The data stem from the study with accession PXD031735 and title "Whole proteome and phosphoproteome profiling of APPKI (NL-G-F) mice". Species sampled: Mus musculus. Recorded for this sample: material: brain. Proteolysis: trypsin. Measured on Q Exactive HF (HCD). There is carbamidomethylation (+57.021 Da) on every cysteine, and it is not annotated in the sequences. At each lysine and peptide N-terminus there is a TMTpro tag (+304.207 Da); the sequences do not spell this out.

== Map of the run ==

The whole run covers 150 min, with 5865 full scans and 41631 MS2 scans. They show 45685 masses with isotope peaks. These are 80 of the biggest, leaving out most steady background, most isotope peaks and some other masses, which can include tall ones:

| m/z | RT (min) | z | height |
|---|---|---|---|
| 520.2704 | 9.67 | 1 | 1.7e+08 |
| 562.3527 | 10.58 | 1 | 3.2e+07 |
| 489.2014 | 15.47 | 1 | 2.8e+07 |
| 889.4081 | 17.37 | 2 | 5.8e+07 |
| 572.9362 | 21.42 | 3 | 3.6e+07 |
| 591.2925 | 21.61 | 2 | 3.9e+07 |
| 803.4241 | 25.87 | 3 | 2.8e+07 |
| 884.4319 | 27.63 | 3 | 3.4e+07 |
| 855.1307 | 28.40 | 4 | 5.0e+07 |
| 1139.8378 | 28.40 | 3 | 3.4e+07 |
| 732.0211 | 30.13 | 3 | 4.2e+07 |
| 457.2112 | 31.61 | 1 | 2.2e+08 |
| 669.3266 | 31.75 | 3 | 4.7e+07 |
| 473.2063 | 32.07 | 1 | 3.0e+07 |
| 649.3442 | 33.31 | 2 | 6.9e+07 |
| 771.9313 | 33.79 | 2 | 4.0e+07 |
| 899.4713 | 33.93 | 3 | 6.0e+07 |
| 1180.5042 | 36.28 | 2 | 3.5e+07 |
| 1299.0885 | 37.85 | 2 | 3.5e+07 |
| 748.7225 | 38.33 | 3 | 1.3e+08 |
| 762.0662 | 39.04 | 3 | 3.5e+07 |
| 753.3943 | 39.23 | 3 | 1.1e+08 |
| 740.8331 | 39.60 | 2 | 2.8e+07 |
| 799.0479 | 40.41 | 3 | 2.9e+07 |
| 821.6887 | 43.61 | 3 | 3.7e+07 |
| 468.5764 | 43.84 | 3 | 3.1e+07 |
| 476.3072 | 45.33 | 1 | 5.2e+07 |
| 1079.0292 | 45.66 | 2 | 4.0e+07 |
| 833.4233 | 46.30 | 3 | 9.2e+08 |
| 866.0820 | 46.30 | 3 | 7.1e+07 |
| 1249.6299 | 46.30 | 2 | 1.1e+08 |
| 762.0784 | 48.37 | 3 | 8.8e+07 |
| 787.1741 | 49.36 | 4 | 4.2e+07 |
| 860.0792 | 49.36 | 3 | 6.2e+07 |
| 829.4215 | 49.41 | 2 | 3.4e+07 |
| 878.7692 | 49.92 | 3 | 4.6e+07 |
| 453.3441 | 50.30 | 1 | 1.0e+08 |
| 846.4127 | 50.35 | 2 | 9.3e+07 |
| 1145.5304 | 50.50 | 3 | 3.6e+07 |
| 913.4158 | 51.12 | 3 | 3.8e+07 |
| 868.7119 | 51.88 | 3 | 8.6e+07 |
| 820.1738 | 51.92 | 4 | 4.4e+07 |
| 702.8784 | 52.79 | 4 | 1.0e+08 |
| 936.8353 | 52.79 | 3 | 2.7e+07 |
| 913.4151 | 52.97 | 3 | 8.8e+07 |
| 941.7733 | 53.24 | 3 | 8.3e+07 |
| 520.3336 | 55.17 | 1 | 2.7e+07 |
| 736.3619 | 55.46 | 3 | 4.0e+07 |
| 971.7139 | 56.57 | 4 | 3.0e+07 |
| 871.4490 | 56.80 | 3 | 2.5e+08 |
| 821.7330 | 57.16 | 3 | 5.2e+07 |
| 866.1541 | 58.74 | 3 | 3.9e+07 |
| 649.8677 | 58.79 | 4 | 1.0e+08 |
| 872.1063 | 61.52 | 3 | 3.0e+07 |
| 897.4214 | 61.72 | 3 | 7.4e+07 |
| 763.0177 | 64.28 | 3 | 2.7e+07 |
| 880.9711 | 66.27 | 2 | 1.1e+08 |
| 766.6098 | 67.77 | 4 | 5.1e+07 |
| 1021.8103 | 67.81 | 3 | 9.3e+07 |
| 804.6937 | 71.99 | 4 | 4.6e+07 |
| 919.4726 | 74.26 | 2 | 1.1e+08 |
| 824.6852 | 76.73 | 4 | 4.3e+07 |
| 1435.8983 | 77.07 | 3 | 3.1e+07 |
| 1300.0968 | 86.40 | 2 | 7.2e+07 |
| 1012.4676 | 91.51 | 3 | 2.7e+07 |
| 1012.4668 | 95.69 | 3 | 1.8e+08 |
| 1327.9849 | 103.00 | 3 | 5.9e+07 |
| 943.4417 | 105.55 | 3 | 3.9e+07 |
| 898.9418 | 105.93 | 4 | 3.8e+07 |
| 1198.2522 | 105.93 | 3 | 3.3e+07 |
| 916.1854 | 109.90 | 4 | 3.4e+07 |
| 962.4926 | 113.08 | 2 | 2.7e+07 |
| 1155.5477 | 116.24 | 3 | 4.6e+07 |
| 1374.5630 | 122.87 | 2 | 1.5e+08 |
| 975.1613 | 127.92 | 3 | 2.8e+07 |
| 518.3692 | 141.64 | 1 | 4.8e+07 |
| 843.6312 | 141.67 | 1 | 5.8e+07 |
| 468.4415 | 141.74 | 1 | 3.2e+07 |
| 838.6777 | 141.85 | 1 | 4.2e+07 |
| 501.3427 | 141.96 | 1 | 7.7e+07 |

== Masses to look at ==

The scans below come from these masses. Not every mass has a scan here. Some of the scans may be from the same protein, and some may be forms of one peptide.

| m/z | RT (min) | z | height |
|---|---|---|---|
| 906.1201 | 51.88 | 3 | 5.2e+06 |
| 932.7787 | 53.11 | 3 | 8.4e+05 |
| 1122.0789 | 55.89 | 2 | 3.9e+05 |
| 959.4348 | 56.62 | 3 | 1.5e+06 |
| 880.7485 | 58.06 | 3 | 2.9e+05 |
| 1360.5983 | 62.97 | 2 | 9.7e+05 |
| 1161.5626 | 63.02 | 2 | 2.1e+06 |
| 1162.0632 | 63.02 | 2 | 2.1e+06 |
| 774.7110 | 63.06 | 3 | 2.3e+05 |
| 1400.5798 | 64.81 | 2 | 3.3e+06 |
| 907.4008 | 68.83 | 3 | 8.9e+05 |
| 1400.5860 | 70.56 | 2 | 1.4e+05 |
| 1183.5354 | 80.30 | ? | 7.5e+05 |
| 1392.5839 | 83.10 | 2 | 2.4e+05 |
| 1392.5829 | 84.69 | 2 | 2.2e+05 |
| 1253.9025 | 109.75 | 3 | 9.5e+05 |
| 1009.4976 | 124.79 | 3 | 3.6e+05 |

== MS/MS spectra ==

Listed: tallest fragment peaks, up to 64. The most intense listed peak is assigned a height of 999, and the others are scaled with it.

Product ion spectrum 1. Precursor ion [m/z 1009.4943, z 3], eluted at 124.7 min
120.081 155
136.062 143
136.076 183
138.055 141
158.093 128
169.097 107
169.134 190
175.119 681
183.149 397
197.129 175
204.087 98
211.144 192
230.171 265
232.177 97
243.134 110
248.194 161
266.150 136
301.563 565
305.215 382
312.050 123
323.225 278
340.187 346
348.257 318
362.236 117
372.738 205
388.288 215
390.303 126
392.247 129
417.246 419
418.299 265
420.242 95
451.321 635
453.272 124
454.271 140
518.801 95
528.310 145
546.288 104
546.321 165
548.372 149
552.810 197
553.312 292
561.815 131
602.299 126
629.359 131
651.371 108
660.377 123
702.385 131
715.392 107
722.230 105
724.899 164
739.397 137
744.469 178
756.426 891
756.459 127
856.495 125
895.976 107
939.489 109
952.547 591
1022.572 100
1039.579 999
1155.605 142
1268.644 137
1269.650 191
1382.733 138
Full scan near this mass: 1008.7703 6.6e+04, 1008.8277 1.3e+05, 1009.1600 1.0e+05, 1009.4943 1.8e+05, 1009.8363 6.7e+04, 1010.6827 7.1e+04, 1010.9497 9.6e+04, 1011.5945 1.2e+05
Labelled peaks: y1 (175.119); y3 (417.246); y4 (546.288); y6 (756.426); y8 (952.547); y9 (1039.579); y11 (1268.644); b1 (418.299); y1-17 (158.093); y6-17 (739.397); b4-98 (744.469); b4-98^2+ (372.738); b5-98^2+ (454.271); b7-98^2+ (561.815); a1 (390.303); internal PLE (340.187); internal PLEL (453.272); Imm-Y (136.076); cleaved tag (305.215); y11 iso1 (1269.650)
Hits:
#1 IRTS(+79.97)YQSLT(+79.97)ELNDSPVPLELER picked at isotope +2, tentative, 60%
#2 IRT(+79.97)SYQSLT(+79.97)ELNDSPVPLELER picked at isotope +2, speculative, 25%

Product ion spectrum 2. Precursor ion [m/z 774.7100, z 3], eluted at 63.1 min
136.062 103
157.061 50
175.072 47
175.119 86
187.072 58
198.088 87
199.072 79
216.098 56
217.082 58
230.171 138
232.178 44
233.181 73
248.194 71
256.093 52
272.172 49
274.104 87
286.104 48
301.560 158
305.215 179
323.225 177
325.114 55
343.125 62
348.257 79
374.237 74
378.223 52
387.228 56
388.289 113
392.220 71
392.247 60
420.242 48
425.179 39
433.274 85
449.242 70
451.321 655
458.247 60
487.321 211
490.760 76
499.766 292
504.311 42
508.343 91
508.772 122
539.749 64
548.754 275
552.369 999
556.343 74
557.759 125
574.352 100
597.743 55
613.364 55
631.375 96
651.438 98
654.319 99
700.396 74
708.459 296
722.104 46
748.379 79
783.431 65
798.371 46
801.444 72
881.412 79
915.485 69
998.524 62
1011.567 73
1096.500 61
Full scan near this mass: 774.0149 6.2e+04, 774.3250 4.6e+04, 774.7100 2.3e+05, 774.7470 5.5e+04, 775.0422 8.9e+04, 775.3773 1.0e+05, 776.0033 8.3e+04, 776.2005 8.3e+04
Labelled peaks: y1 (451.321); y2 (552.369); y3 (651.438); y4 (708.459); y7 (1011.567); b2-98 (487.321); b3-98 (574.352); b3-18 (654.319); b4-98 (631.375); b5-98 (798.371); internal SEG-18 (256.093); internal SEG (274.104); cleaved tag (305.215)
Hits:
#1 S(+79.97)LSGS(+79.97)TNTVSSEGVTK, tentative, 40%
#2 SLS(+79.97)GS(+79.97)TNTVSSEGVTK, speculative, 30%
#3 S(+79.97)LSGST(+79.97)NTVSSEGVTK, speculative, 5%
#4 SLS(+79.97)GST(+79.97)NTVSSEGVTK, speculative, 5%

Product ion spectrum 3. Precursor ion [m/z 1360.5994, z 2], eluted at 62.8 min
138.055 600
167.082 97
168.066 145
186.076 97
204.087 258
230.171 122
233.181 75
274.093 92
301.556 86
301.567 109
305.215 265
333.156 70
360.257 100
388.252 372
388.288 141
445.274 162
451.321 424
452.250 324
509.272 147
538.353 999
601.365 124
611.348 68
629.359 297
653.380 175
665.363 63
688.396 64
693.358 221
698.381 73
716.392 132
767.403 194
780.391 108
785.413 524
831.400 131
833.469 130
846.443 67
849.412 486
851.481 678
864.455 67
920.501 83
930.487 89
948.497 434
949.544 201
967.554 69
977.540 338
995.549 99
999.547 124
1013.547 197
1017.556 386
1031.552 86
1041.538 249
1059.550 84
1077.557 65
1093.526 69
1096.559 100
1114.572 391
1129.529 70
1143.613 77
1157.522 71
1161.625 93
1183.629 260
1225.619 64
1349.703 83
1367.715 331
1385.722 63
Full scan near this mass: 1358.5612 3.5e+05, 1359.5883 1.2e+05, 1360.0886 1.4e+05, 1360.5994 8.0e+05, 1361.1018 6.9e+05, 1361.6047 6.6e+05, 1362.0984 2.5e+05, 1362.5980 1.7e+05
Labelled peaks: y1 (451.321); y2 (538.353); y3 (653.380); y5 (851.481); b1 (452.250); b2 (509.272); b4 (693.358); b5 (780.391); b8 (1157.522); y5-18 (833.469); y6-98 (920.501); y7-98 (1017.556); b2-64 (445.274); b4-64 (629.359); b5-64 (716.392); b6-98 (849.412); b8-98 (1059.550); b8-64 (1093.526); a4 (665.363); a8 (1129.529); cleaved tag (305.215)
Hits:
#1 M(+15.99)GPSSS(+79.97)PIPSPS(+79.97)PS(+79.97)PTDSK, tentative, 60%
#2 M(+15.99)GPSSS(+79.97)PIPS(+79.97)PSPS(+79.97)PTDSK, speculative, 30%

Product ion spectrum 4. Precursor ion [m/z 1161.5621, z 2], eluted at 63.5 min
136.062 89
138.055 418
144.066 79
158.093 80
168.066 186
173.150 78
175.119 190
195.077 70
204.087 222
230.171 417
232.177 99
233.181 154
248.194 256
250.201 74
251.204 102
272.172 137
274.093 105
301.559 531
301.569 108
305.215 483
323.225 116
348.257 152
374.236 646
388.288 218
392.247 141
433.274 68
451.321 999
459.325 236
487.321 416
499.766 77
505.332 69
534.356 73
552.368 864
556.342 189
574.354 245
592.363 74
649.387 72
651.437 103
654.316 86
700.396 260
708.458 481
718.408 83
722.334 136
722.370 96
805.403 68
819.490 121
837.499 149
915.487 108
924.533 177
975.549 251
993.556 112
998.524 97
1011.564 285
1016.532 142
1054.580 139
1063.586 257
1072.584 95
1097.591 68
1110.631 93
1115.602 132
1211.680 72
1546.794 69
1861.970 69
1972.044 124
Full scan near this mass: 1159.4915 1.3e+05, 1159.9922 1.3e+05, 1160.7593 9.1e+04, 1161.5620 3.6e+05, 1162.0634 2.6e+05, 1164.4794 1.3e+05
Labelled peaks: y1 (451.321); y2 (552.368); y3 (651.437); y4 (708.458); y5 (837.499); y6 (924.533); y7 (1011.564); y8 (1110.631); y9 (1211.680); b1 (392.247); b2 (505.332); b3 (592.363); b4 (649.387); y2-18 (534.356); y5-18 (819.490); y7-18 (993.556); b2-18 (487.321); b3-18 (574.354); b5-98 (718.408); cleaved tag (305.215)
Hits:
#1 SLSGS(+79.97)T(+79.97)NTVSSEGVTK, good, 95%

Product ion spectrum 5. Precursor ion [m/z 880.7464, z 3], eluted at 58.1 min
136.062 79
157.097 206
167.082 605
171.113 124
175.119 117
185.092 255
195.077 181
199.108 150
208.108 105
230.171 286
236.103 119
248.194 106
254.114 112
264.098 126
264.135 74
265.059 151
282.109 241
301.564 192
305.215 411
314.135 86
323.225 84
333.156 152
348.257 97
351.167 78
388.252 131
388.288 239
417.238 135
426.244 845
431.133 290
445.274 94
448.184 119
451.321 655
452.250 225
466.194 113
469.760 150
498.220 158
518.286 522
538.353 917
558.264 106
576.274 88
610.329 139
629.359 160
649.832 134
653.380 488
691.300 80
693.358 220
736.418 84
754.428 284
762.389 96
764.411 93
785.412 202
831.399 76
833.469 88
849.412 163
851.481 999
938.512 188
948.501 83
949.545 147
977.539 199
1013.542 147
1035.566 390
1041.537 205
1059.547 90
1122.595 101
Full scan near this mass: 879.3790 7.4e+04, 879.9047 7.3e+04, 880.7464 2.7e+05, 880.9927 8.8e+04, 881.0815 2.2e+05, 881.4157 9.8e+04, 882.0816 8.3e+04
Labelled peaks: y1 (451.321); y2 (538.353); y3 (653.380); y4 (754.428); y5 (851.481); y5^2+ (426.244); y6 (938.512); y6^2+ (469.760); y7 (1035.566); y7^2+ (518.286); y8 (1122.595); y9^2+ (610.329); b1 (452.250); b4 (693.358); y4-18 (736.418); y5-18 (833.469); y5-18^2+ (417.238); b2-64 (445.274); b4-64 (629.359); b6-98 (849.412); b8-98 (1059.547); internal PS-28 (157.097); internal PS-18 (167.082); internal PT-28 (171.113); internal PS (185.092); internal PT (199.108); internal S(+79.97)P (265.059); internal PTD (314.135); internal PSPTD (498.220); cleaved tag (305.215)
Hits:
#1 M(+15.99)GPSSS(+79.97)PIPS(+79.97)PSPSPTDSK, fair, 75%
#2 M(+15.99)GPSS(+79.97)SPIPS(+79.97)PSPSPTDSK, speculative, 20%

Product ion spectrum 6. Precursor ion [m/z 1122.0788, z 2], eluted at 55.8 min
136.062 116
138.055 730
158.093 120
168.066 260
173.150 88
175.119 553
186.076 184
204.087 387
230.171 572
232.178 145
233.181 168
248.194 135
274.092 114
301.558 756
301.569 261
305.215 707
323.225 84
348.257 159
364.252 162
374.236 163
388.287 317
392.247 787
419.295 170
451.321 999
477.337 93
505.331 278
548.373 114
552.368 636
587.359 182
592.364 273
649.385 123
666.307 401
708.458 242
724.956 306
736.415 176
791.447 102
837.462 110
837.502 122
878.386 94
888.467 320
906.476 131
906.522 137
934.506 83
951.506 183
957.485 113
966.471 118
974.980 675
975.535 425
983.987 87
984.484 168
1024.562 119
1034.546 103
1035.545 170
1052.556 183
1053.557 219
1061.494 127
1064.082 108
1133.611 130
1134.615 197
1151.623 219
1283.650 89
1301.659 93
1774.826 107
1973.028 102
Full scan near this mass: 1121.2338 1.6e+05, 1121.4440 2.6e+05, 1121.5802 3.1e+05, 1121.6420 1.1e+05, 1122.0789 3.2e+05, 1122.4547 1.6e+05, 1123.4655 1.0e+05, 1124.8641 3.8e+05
Labelled peaks: y1 (451.321); y2 (552.368); y4 (708.458); y5 (837.502); b1 (392.247); b2 (505.331); b3 (592.364); b4 (649.385); b5 (736.415); b6 (837.462); b7 (951.506); b8 (1052.556); b9 (1151.623); y6-98 (906.522); b8-18 (1034.546); b9-18 (1133.611); a1 (364.252); a2 (477.337); a8 (1024.562); cleaved tag (305.215); b8-18 iso1 (1035.545); b8 iso1 (1053.557); b9-18 iso1 (1134.615)
Hits:
#1 SLSGSTNTVSS(+79.97)EGVTK picked at isotope +1, good, 95%

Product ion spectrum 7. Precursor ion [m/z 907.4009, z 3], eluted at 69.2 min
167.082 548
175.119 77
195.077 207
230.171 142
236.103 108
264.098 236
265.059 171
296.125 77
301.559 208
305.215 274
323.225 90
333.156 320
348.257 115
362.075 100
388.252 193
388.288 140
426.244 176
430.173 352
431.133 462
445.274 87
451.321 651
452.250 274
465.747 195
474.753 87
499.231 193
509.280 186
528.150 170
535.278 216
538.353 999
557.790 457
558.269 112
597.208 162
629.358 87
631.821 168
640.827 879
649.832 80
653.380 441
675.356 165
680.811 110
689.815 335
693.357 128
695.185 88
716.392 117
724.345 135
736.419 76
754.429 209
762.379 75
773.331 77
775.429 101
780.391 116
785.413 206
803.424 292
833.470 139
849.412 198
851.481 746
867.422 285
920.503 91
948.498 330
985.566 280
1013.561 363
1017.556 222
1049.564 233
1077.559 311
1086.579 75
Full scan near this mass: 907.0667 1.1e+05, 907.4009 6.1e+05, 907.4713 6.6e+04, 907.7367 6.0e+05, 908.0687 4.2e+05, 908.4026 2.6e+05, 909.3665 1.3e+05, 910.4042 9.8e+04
Labelled peaks: y1 (451.321); y2 (538.353); y3 (653.380); y4 (754.429); y5 (851.481); y5^2+ (426.244); y7^2+ (558.269); b1 (452.250); b4 (693.357); b5 (780.391); b6 (867.422); b8 (1077.559); y4-18 (736.419); y5-18 (833.470); y6-98 (920.503); y7-98 (1017.556); y11-98^2+ (773.331); b2-64 (445.274); b4-64 (629.358); b5-64 (716.392); b5-18 (762.379); b6-64 (803.424); b6-18 (849.412); b8-64 (1013.561); a8 (1049.564); cleaved tag (305.215)
Hits:
#1 M(+15.99)GPSSSPIPS(+79.97)PS(+79.97)PS(+79.97)PTDSK, good, 95%

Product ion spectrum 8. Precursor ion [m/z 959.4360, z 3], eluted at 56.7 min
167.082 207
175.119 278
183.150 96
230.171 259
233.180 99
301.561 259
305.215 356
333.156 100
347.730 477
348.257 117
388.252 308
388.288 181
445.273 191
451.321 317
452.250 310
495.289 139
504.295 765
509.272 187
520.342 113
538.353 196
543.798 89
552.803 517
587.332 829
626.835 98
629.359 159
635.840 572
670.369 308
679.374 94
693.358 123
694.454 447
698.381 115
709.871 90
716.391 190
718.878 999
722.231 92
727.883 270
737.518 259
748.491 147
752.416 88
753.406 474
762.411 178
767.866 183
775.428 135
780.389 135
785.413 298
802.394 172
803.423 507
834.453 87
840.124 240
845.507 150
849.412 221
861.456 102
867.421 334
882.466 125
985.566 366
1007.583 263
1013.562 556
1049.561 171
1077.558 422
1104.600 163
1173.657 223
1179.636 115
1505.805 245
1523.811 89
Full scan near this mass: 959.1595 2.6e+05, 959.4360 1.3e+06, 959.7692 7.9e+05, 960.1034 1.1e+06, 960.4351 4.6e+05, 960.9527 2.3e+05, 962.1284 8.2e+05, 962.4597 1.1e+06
Compared with scan 7, this peptide measures about 156.11 Da heavier. The peaks in common include scan 7's b1, b4, b5, b6 and b8. Moved by the same mass, divided by the ion's charge: that scan's y2 to 694.454 (y3 here), y5 to 1007.583 (y6 here), y5^2+ to 504.295 (y6^2+ here).
Labelled peaks: y1 (175.119); y3 (694.454); y3^2+ (347.730); y6 (1007.583); y6^2+ (504.295); b1 (452.250); b2 (509.272); b4 (693.358); b5 (780.389); b6 (867.421); b8 (1077.558); y6-18^2+ (495.289); y8-98 (1173.657); y8-98^2+ (587.332); b2-64 (445.273); b4-64 (629.359); b5-64 (716.391); b6-64 (803.423); b6-18 (849.412); b8-64 (1013.562); a8 (1049.561); cleaved tag (305.215)
Hits:
#1 M(+15.99)GPSSSPIPS(+79.97)PS(+79.97)PS(+79.97)PTDSKR, good, 90%

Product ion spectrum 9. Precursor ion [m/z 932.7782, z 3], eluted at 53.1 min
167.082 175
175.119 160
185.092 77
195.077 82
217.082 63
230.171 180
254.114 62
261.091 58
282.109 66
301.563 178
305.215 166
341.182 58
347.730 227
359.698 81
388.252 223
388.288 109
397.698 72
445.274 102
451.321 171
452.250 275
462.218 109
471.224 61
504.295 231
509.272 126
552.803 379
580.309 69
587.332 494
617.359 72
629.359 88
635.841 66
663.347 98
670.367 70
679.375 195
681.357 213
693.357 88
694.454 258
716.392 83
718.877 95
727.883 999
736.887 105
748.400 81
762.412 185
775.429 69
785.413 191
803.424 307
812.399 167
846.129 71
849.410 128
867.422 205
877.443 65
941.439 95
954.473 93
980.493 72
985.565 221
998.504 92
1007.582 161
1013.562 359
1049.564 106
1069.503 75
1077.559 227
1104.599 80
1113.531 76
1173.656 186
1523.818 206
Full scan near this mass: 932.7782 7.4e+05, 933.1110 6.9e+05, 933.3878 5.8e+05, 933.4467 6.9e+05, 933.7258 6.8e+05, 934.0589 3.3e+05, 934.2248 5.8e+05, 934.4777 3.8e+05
Relative to scan 8, the neutral mass is about 79.97 Da lighter. Shared peaks include that scan's b4, b6, b8, y1, y3, y3^2+, y6 and y6^2+.
Labelled peaks: y1 (175.119); y3 (694.454); y3^2+ (347.730); y6 (1007.582); y6^2+ (504.295); b1 (452.250); b2 (509.272); b4 (693.357); b6 (867.422); b8 (1077.559); y8-98 (1173.656); y8-98^2+ (587.332); y10-98^2+ (679.375); b2-64 (445.274); b4-64 (629.359); b5-64 (716.392); b6-64 (803.424); b6-18 (849.410); b8-64 (1013.562); a8 (1049.564); cleaved tag (305.215)
Hits:
#1 M(+15.99)GPSSSPIPS(+79.97)PSPS(+79.97)PTDSKR, fair, 70%
#2 M(+15.99)GPSSSPIPSPS(+79.97)PS(+79.97)PTDSKR, speculative, 25%

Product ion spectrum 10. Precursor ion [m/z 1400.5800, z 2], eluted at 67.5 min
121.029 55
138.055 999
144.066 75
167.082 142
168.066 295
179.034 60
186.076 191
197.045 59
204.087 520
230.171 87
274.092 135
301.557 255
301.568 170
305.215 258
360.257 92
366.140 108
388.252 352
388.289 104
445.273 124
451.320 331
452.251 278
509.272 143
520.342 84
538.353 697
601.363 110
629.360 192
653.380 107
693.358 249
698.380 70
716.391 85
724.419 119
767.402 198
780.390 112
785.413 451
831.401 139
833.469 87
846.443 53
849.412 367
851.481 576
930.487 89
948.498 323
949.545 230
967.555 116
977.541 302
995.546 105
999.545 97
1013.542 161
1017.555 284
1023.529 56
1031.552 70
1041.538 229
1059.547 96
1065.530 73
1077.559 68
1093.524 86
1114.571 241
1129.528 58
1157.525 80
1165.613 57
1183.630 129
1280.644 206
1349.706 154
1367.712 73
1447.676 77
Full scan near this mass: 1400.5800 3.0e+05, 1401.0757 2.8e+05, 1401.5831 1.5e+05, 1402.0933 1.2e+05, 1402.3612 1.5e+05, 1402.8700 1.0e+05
Relative to scan 7, the neutral mass is about 79.96 Da heavier. The peaks in common include that scan's b1, b4, b5, y1, y2, y3 and y5. Shifted by that mass: scan 7's b8 to 1157.525.
Labelled peaks: y1 (451.320); y2 (538.353); y3 (653.380); y5 (851.481); b1 (452.251); b2 (509.272); b4 (693.358); b5 (780.390); b8 (1157.525); y2-18 (520.342); y5-18 (833.469); y7-98 (1017.555); b2-64 (445.273); b4-64 (629.360); b5-64 (716.391); b6-98 (849.412); b8-98 (1059.547); b8-64 (1093.524); a8 (1129.528); cleaved tag (305.215)
Hits:
#1 M(+15.99)GPSSS(+79.97)PIPS(+79.97)PS(+79.97)PS(+79.97)PTDSK, good, 95%

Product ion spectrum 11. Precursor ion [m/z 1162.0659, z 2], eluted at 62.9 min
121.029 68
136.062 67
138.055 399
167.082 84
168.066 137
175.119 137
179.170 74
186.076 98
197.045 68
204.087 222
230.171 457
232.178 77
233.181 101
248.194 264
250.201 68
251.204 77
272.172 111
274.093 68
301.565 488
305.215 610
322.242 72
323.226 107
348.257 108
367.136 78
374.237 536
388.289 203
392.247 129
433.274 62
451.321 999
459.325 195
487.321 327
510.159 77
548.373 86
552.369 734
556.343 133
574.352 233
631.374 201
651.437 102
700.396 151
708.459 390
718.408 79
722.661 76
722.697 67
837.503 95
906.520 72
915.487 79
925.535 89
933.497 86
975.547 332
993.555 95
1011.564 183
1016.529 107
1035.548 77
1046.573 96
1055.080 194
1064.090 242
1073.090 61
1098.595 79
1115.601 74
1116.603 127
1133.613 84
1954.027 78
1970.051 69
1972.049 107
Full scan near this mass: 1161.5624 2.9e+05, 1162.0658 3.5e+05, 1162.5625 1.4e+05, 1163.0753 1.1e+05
Labelled peaks: y1 (451.321); y2 (552.369); y3 (651.437); y4 (708.459); y5 (837.503); b1 (392.247); y6-98 (906.520); y7-98 (993.555); b2-18 (487.321); b3-98 (574.352); b4-98 (631.374); b5-98 (718.408); b7-98 (933.497); b9-98 (1133.613); cleaved tag (305.215)
Hits:
#1 SLS(+79.97)GSTNTVSS(+79.97)EGVTK picked at isotope +1, speculative, 35%
#2 S(+79.97)LSGSTNTVSS(+79.97)EGVTK picked at isotope +1, speculative, 25%
#3 SLS(+79.97)GSTNT(+79.97)VSSEGVTK picked at isotope +1, speculative, 10%
#4 SLS(+79.97)GSTNTVS(+79.97)SEGVTK picked at isotope +1, speculative, 5%

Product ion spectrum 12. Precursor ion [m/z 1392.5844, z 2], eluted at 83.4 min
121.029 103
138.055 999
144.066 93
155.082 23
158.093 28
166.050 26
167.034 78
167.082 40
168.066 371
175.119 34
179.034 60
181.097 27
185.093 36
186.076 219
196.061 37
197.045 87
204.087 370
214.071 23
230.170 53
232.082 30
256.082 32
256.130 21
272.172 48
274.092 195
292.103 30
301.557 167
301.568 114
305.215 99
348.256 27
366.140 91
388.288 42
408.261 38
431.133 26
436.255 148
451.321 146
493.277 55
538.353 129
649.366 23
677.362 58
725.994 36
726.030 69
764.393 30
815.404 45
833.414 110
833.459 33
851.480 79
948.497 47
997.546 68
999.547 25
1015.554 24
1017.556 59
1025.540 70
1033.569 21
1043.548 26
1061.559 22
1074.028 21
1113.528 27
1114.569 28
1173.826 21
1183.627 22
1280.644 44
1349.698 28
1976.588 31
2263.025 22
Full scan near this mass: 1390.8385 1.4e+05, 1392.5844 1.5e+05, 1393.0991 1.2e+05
Against scan 10, this peptide measures about 15.99 Da lighter. Recurring here: that scan's y1, y2 and y5. Shifted by that mass: that scan's b1 to 436.255, b2 to 493.277, b4 to 677.362, b5 to 764.393.
Labelled peaks: y1 (451.321); y2 (538.353); y5 (851.480); b1 (436.255); b2 (493.277); b4 (677.362); b5 (764.393); y7-98 (1017.556); b6-98 (833.414); b8-98 (1043.548); a1 (408.261); a4 (649.366); cleaved tag (305.215)
Hits:
#1 MGPSSS(+79.97)PIPS(+79.97)PS(+79.97)PS(+79.97)PTDSK, good, 85%

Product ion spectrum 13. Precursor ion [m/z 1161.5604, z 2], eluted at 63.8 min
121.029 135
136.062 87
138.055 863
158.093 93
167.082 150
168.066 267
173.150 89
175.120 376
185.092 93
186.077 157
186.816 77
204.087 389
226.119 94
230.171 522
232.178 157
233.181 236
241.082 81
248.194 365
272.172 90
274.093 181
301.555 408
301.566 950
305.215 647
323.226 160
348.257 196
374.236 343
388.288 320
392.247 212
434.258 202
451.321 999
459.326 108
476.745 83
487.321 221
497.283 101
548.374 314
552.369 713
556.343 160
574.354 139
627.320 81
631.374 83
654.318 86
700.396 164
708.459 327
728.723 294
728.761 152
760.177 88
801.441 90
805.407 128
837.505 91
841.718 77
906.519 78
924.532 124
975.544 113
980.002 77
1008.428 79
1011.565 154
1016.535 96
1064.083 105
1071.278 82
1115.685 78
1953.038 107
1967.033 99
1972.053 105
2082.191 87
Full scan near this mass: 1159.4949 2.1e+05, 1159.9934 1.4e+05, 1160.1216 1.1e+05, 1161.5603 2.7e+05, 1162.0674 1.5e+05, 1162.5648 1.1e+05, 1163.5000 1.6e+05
Labelled peaks: y1 (451.321); y2 (552.369); y4 (708.459); y5 (837.505); y6 (924.532); y7 (1011.565); y6-18 (906.519); b2-98 (487.321); b3-98 (574.354); b3-18 (654.318); b4-98 (631.374); cleaved tag (305.215)
Hits:
#1 S(+79.97)LSGS(+79.97)TNTVSSEGVTK, speculative, 30%
#2 SLS(+79.97)GS(+79.97)TNTVSSEGVTK, speculative, 15%
#3 S(+79.97)LSGST(+79.97)NTVSSEGVTK, speculative, 15%
#4 S(+79.97)LSGSTNT(+79.97)VSSEGVTK, speculative, 10%

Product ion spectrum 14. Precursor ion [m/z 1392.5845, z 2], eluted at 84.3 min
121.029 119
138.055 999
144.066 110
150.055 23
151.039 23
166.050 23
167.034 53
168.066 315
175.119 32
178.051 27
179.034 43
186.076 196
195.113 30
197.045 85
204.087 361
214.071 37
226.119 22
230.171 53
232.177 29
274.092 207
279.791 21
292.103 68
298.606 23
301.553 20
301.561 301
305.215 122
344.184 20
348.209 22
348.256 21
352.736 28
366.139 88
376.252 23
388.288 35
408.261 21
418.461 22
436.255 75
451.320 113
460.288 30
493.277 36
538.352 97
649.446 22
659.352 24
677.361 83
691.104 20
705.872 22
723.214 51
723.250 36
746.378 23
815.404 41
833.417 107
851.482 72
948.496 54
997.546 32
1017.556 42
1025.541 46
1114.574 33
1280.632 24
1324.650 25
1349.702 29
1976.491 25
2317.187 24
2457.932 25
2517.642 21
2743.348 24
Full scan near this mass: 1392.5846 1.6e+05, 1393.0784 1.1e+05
The same precursor as scan 12. Recurring here: that scan's b1, b2, b4, y1, y2 and y5.
Labelled peaks: y1 (451.320); y2 (538.352); y5 (851.482); b1 (436.255); b2 (493.277); b4 (677.361); y7-98 (1017.556); b4-18 (659.352); b5-18 (746.378); b6-98 (833.417); a1 (408.261); cleaved tag (305.215)
Hits:
#1 MGPSSS(+79.97)PIPS(+79.97)PS(+79.97)PS(+79.97)PTDSK, tentative, 60%
#2 MGPSS(+79.97)SPIPS(+79.97)PS(+79.97)PS(+79.97)PTDSK, speculative, 25%

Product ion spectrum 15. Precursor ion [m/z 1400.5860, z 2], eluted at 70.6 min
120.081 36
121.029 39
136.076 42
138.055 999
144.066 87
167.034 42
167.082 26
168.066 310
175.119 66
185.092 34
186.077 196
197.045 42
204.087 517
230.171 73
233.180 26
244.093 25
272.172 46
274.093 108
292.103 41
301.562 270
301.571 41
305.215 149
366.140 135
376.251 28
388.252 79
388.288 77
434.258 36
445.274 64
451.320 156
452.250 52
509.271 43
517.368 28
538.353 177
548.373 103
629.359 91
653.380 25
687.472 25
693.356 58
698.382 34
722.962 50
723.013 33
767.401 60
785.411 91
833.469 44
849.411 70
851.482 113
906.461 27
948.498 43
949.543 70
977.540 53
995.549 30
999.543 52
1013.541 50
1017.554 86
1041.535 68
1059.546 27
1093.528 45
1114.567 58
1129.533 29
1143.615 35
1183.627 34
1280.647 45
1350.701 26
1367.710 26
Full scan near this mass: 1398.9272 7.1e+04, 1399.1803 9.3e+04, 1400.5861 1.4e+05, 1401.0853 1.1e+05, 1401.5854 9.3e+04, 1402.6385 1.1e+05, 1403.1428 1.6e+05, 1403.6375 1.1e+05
Same precursor as scan 10, but 3 min later. The peaks in common include that scan's b1, b2, b4, y1, y2, y3 and y5.
Labelled peaks: y1 (451.320); y2 (538.353); y3 (653.380); y5 (851.482); b1 (452.250); b2 (509.271); b4 (693.356); y5-18 (833.469); y7-98 (1017.554); b2-64 (445.274); b4-64 (629.359); b6-98 (849.411); b8-98 (1059.546); b8-64 (1093.528); cleaved tag (305.215)
Hits:
#1 M(+15.99)GPSSS(+79.97)PIPS(+79.97)PS(+79.97)PS(+79.97)PTDSK, fair, 65%
#2 M(+15.99)GPSS(+79.97)SPIPS(+79.97)PS(+79.97)PS(+79.97)PTDSK, speculative, 20%

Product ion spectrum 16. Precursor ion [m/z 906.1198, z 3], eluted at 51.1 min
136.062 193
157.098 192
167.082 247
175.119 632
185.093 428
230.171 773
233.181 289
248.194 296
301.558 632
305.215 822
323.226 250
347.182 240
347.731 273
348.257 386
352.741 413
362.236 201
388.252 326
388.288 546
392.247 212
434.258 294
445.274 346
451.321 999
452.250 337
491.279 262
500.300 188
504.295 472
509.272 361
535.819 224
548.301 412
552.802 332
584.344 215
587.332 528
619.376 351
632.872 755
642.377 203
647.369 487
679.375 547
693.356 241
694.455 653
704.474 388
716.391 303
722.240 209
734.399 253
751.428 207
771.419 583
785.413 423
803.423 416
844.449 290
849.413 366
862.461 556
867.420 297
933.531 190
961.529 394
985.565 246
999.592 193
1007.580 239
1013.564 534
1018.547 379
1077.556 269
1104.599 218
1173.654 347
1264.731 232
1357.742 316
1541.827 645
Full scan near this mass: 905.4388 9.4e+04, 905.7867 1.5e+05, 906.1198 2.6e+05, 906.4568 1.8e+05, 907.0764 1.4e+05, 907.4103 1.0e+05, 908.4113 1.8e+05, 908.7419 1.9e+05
Compared with scan 8, this peptide measures about 159.95 Da lighter. Recurring here: scan 8's b4, b6, b8, y1, y3, y3^2+, y6 and y6^2+.
Labelled peaks: y1 (175.119); y3 (694.455); y3^2+ (347.731); y6 (1007.580); y6^2+ (504.295); b1 (452.250); b2 (509.272); b4 (693.356); b6 (867.420); b8 (1077.556); y8-98 (1173.654); y8-98^2+ (587.332); y10-98 (1357.742); y10-98^2+ (679.375); y12-98 (1541.827); y12-98^2+ (771.419); b2-64 (445.274); b5-64 (716.391); b6-64 (803.423); b6-18 (849.413); b8-64 (1013.564); cleaved tag (305.215)
Hits:
#1 M(+15.99)GPSSSPIPSPSPS(+79.97)PTDSKR, good, 95%

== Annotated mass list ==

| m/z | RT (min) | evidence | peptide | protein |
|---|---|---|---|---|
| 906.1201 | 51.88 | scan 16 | M(+15.99)GPSSSPIPSPSPS(+79.97)PTDSKR | Prkcg |
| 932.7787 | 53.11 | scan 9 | M(+15.99)GPSSSPIPS(+79.97)PSPS(+79.97)PTDSKR (site uncertain) | Prkcg |
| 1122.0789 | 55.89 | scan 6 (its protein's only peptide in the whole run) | SLSGSTNTVSS(+79.97)EGVTK picked at isotope +1 | Stxbp5l (rests on one peptide) |
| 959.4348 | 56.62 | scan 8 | M(+15.99)GPSSSPIPS(+79.97)PS(+79.97)PS(+79.97)PTDSKR | Prkcg |
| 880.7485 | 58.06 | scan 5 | M(+15.99)GPSSS(+79.97)PIPS(+79.97)PSPSPTDSK (site uncertain) | Prkcg |
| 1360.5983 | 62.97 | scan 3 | M(+15.99)GPSSS(+79.97)PIPSPS(+79.97)PS(+79.97)PTDSK (site uncertain) | Prkcg |
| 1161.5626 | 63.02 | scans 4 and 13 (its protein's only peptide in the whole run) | SLSGS(+79.97)T(+79.97)NTVSSEGVTK | Stxbp5l (rests on one peptide) |
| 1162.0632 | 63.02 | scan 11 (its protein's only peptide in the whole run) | SLS(+79.97)GSTNTVSS(+79.97)EGVTK picked at isotope +1 (only a guess) | Stxbp5l, if the peptide is right (rests on one peptide) |
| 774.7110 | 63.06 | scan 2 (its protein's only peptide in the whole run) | S(+79.97)LSGS(+79.97)TNTVSSEGVTK (site uncertain) | Stxbp5l (rests on one peptide) |
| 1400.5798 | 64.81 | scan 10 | M(+15.99)GPSSS(+79.97)PIPS(+79.97)PS(+79.97)PS(+79.97)PTDSK | Prkcg |
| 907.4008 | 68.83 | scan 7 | M(+15.99)GPSSSPIPS(+79.97)PS(+79.97)PS(+79.97)PTDSK | Prkcg |
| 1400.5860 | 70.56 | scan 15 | M(+15.99)GPSSS(+79.97)PIPS(+79.97)PS(+79.97)PS(+79.97)PTDSK (site uncertain) | Prkcg |
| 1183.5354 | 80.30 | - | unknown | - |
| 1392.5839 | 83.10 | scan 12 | MGPSSS(+79.97)PIPS(+79.97)PS(+79.97)PS(+79.97)PTDSK | Prkcg |
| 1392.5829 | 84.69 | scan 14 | MGPSSS(+79.97)PIPS(+79.97)PS(+79.97)PS(+79.97)PTDSK (site uncertain) | Prkcg |
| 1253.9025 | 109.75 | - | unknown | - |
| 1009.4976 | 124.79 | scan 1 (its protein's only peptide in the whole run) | IRTS(+79.97)YQSLT(+79.97)ELNDSPVPLELER picked at isotope +2 (site uncertain) | Stxbp5l (rests on one peptide) |

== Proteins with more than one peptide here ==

- Scans 1, 2, 4 and 6: 2 peptides of Syntaxin-binding protein 5-like (Stxbp5l, Q5DQR4). These scans cover residues 588-603 and 721-742 of its 1185 residues. Scans 11 and 13 may belong here too.
- Scans 3, 5, 7, 8, 9, 10, 12, 14, 15 and 16: 2 peptides of Protein kinase C gamma type (Prkcg, P63318). These scans cover residues 317-336 of its 697 residues.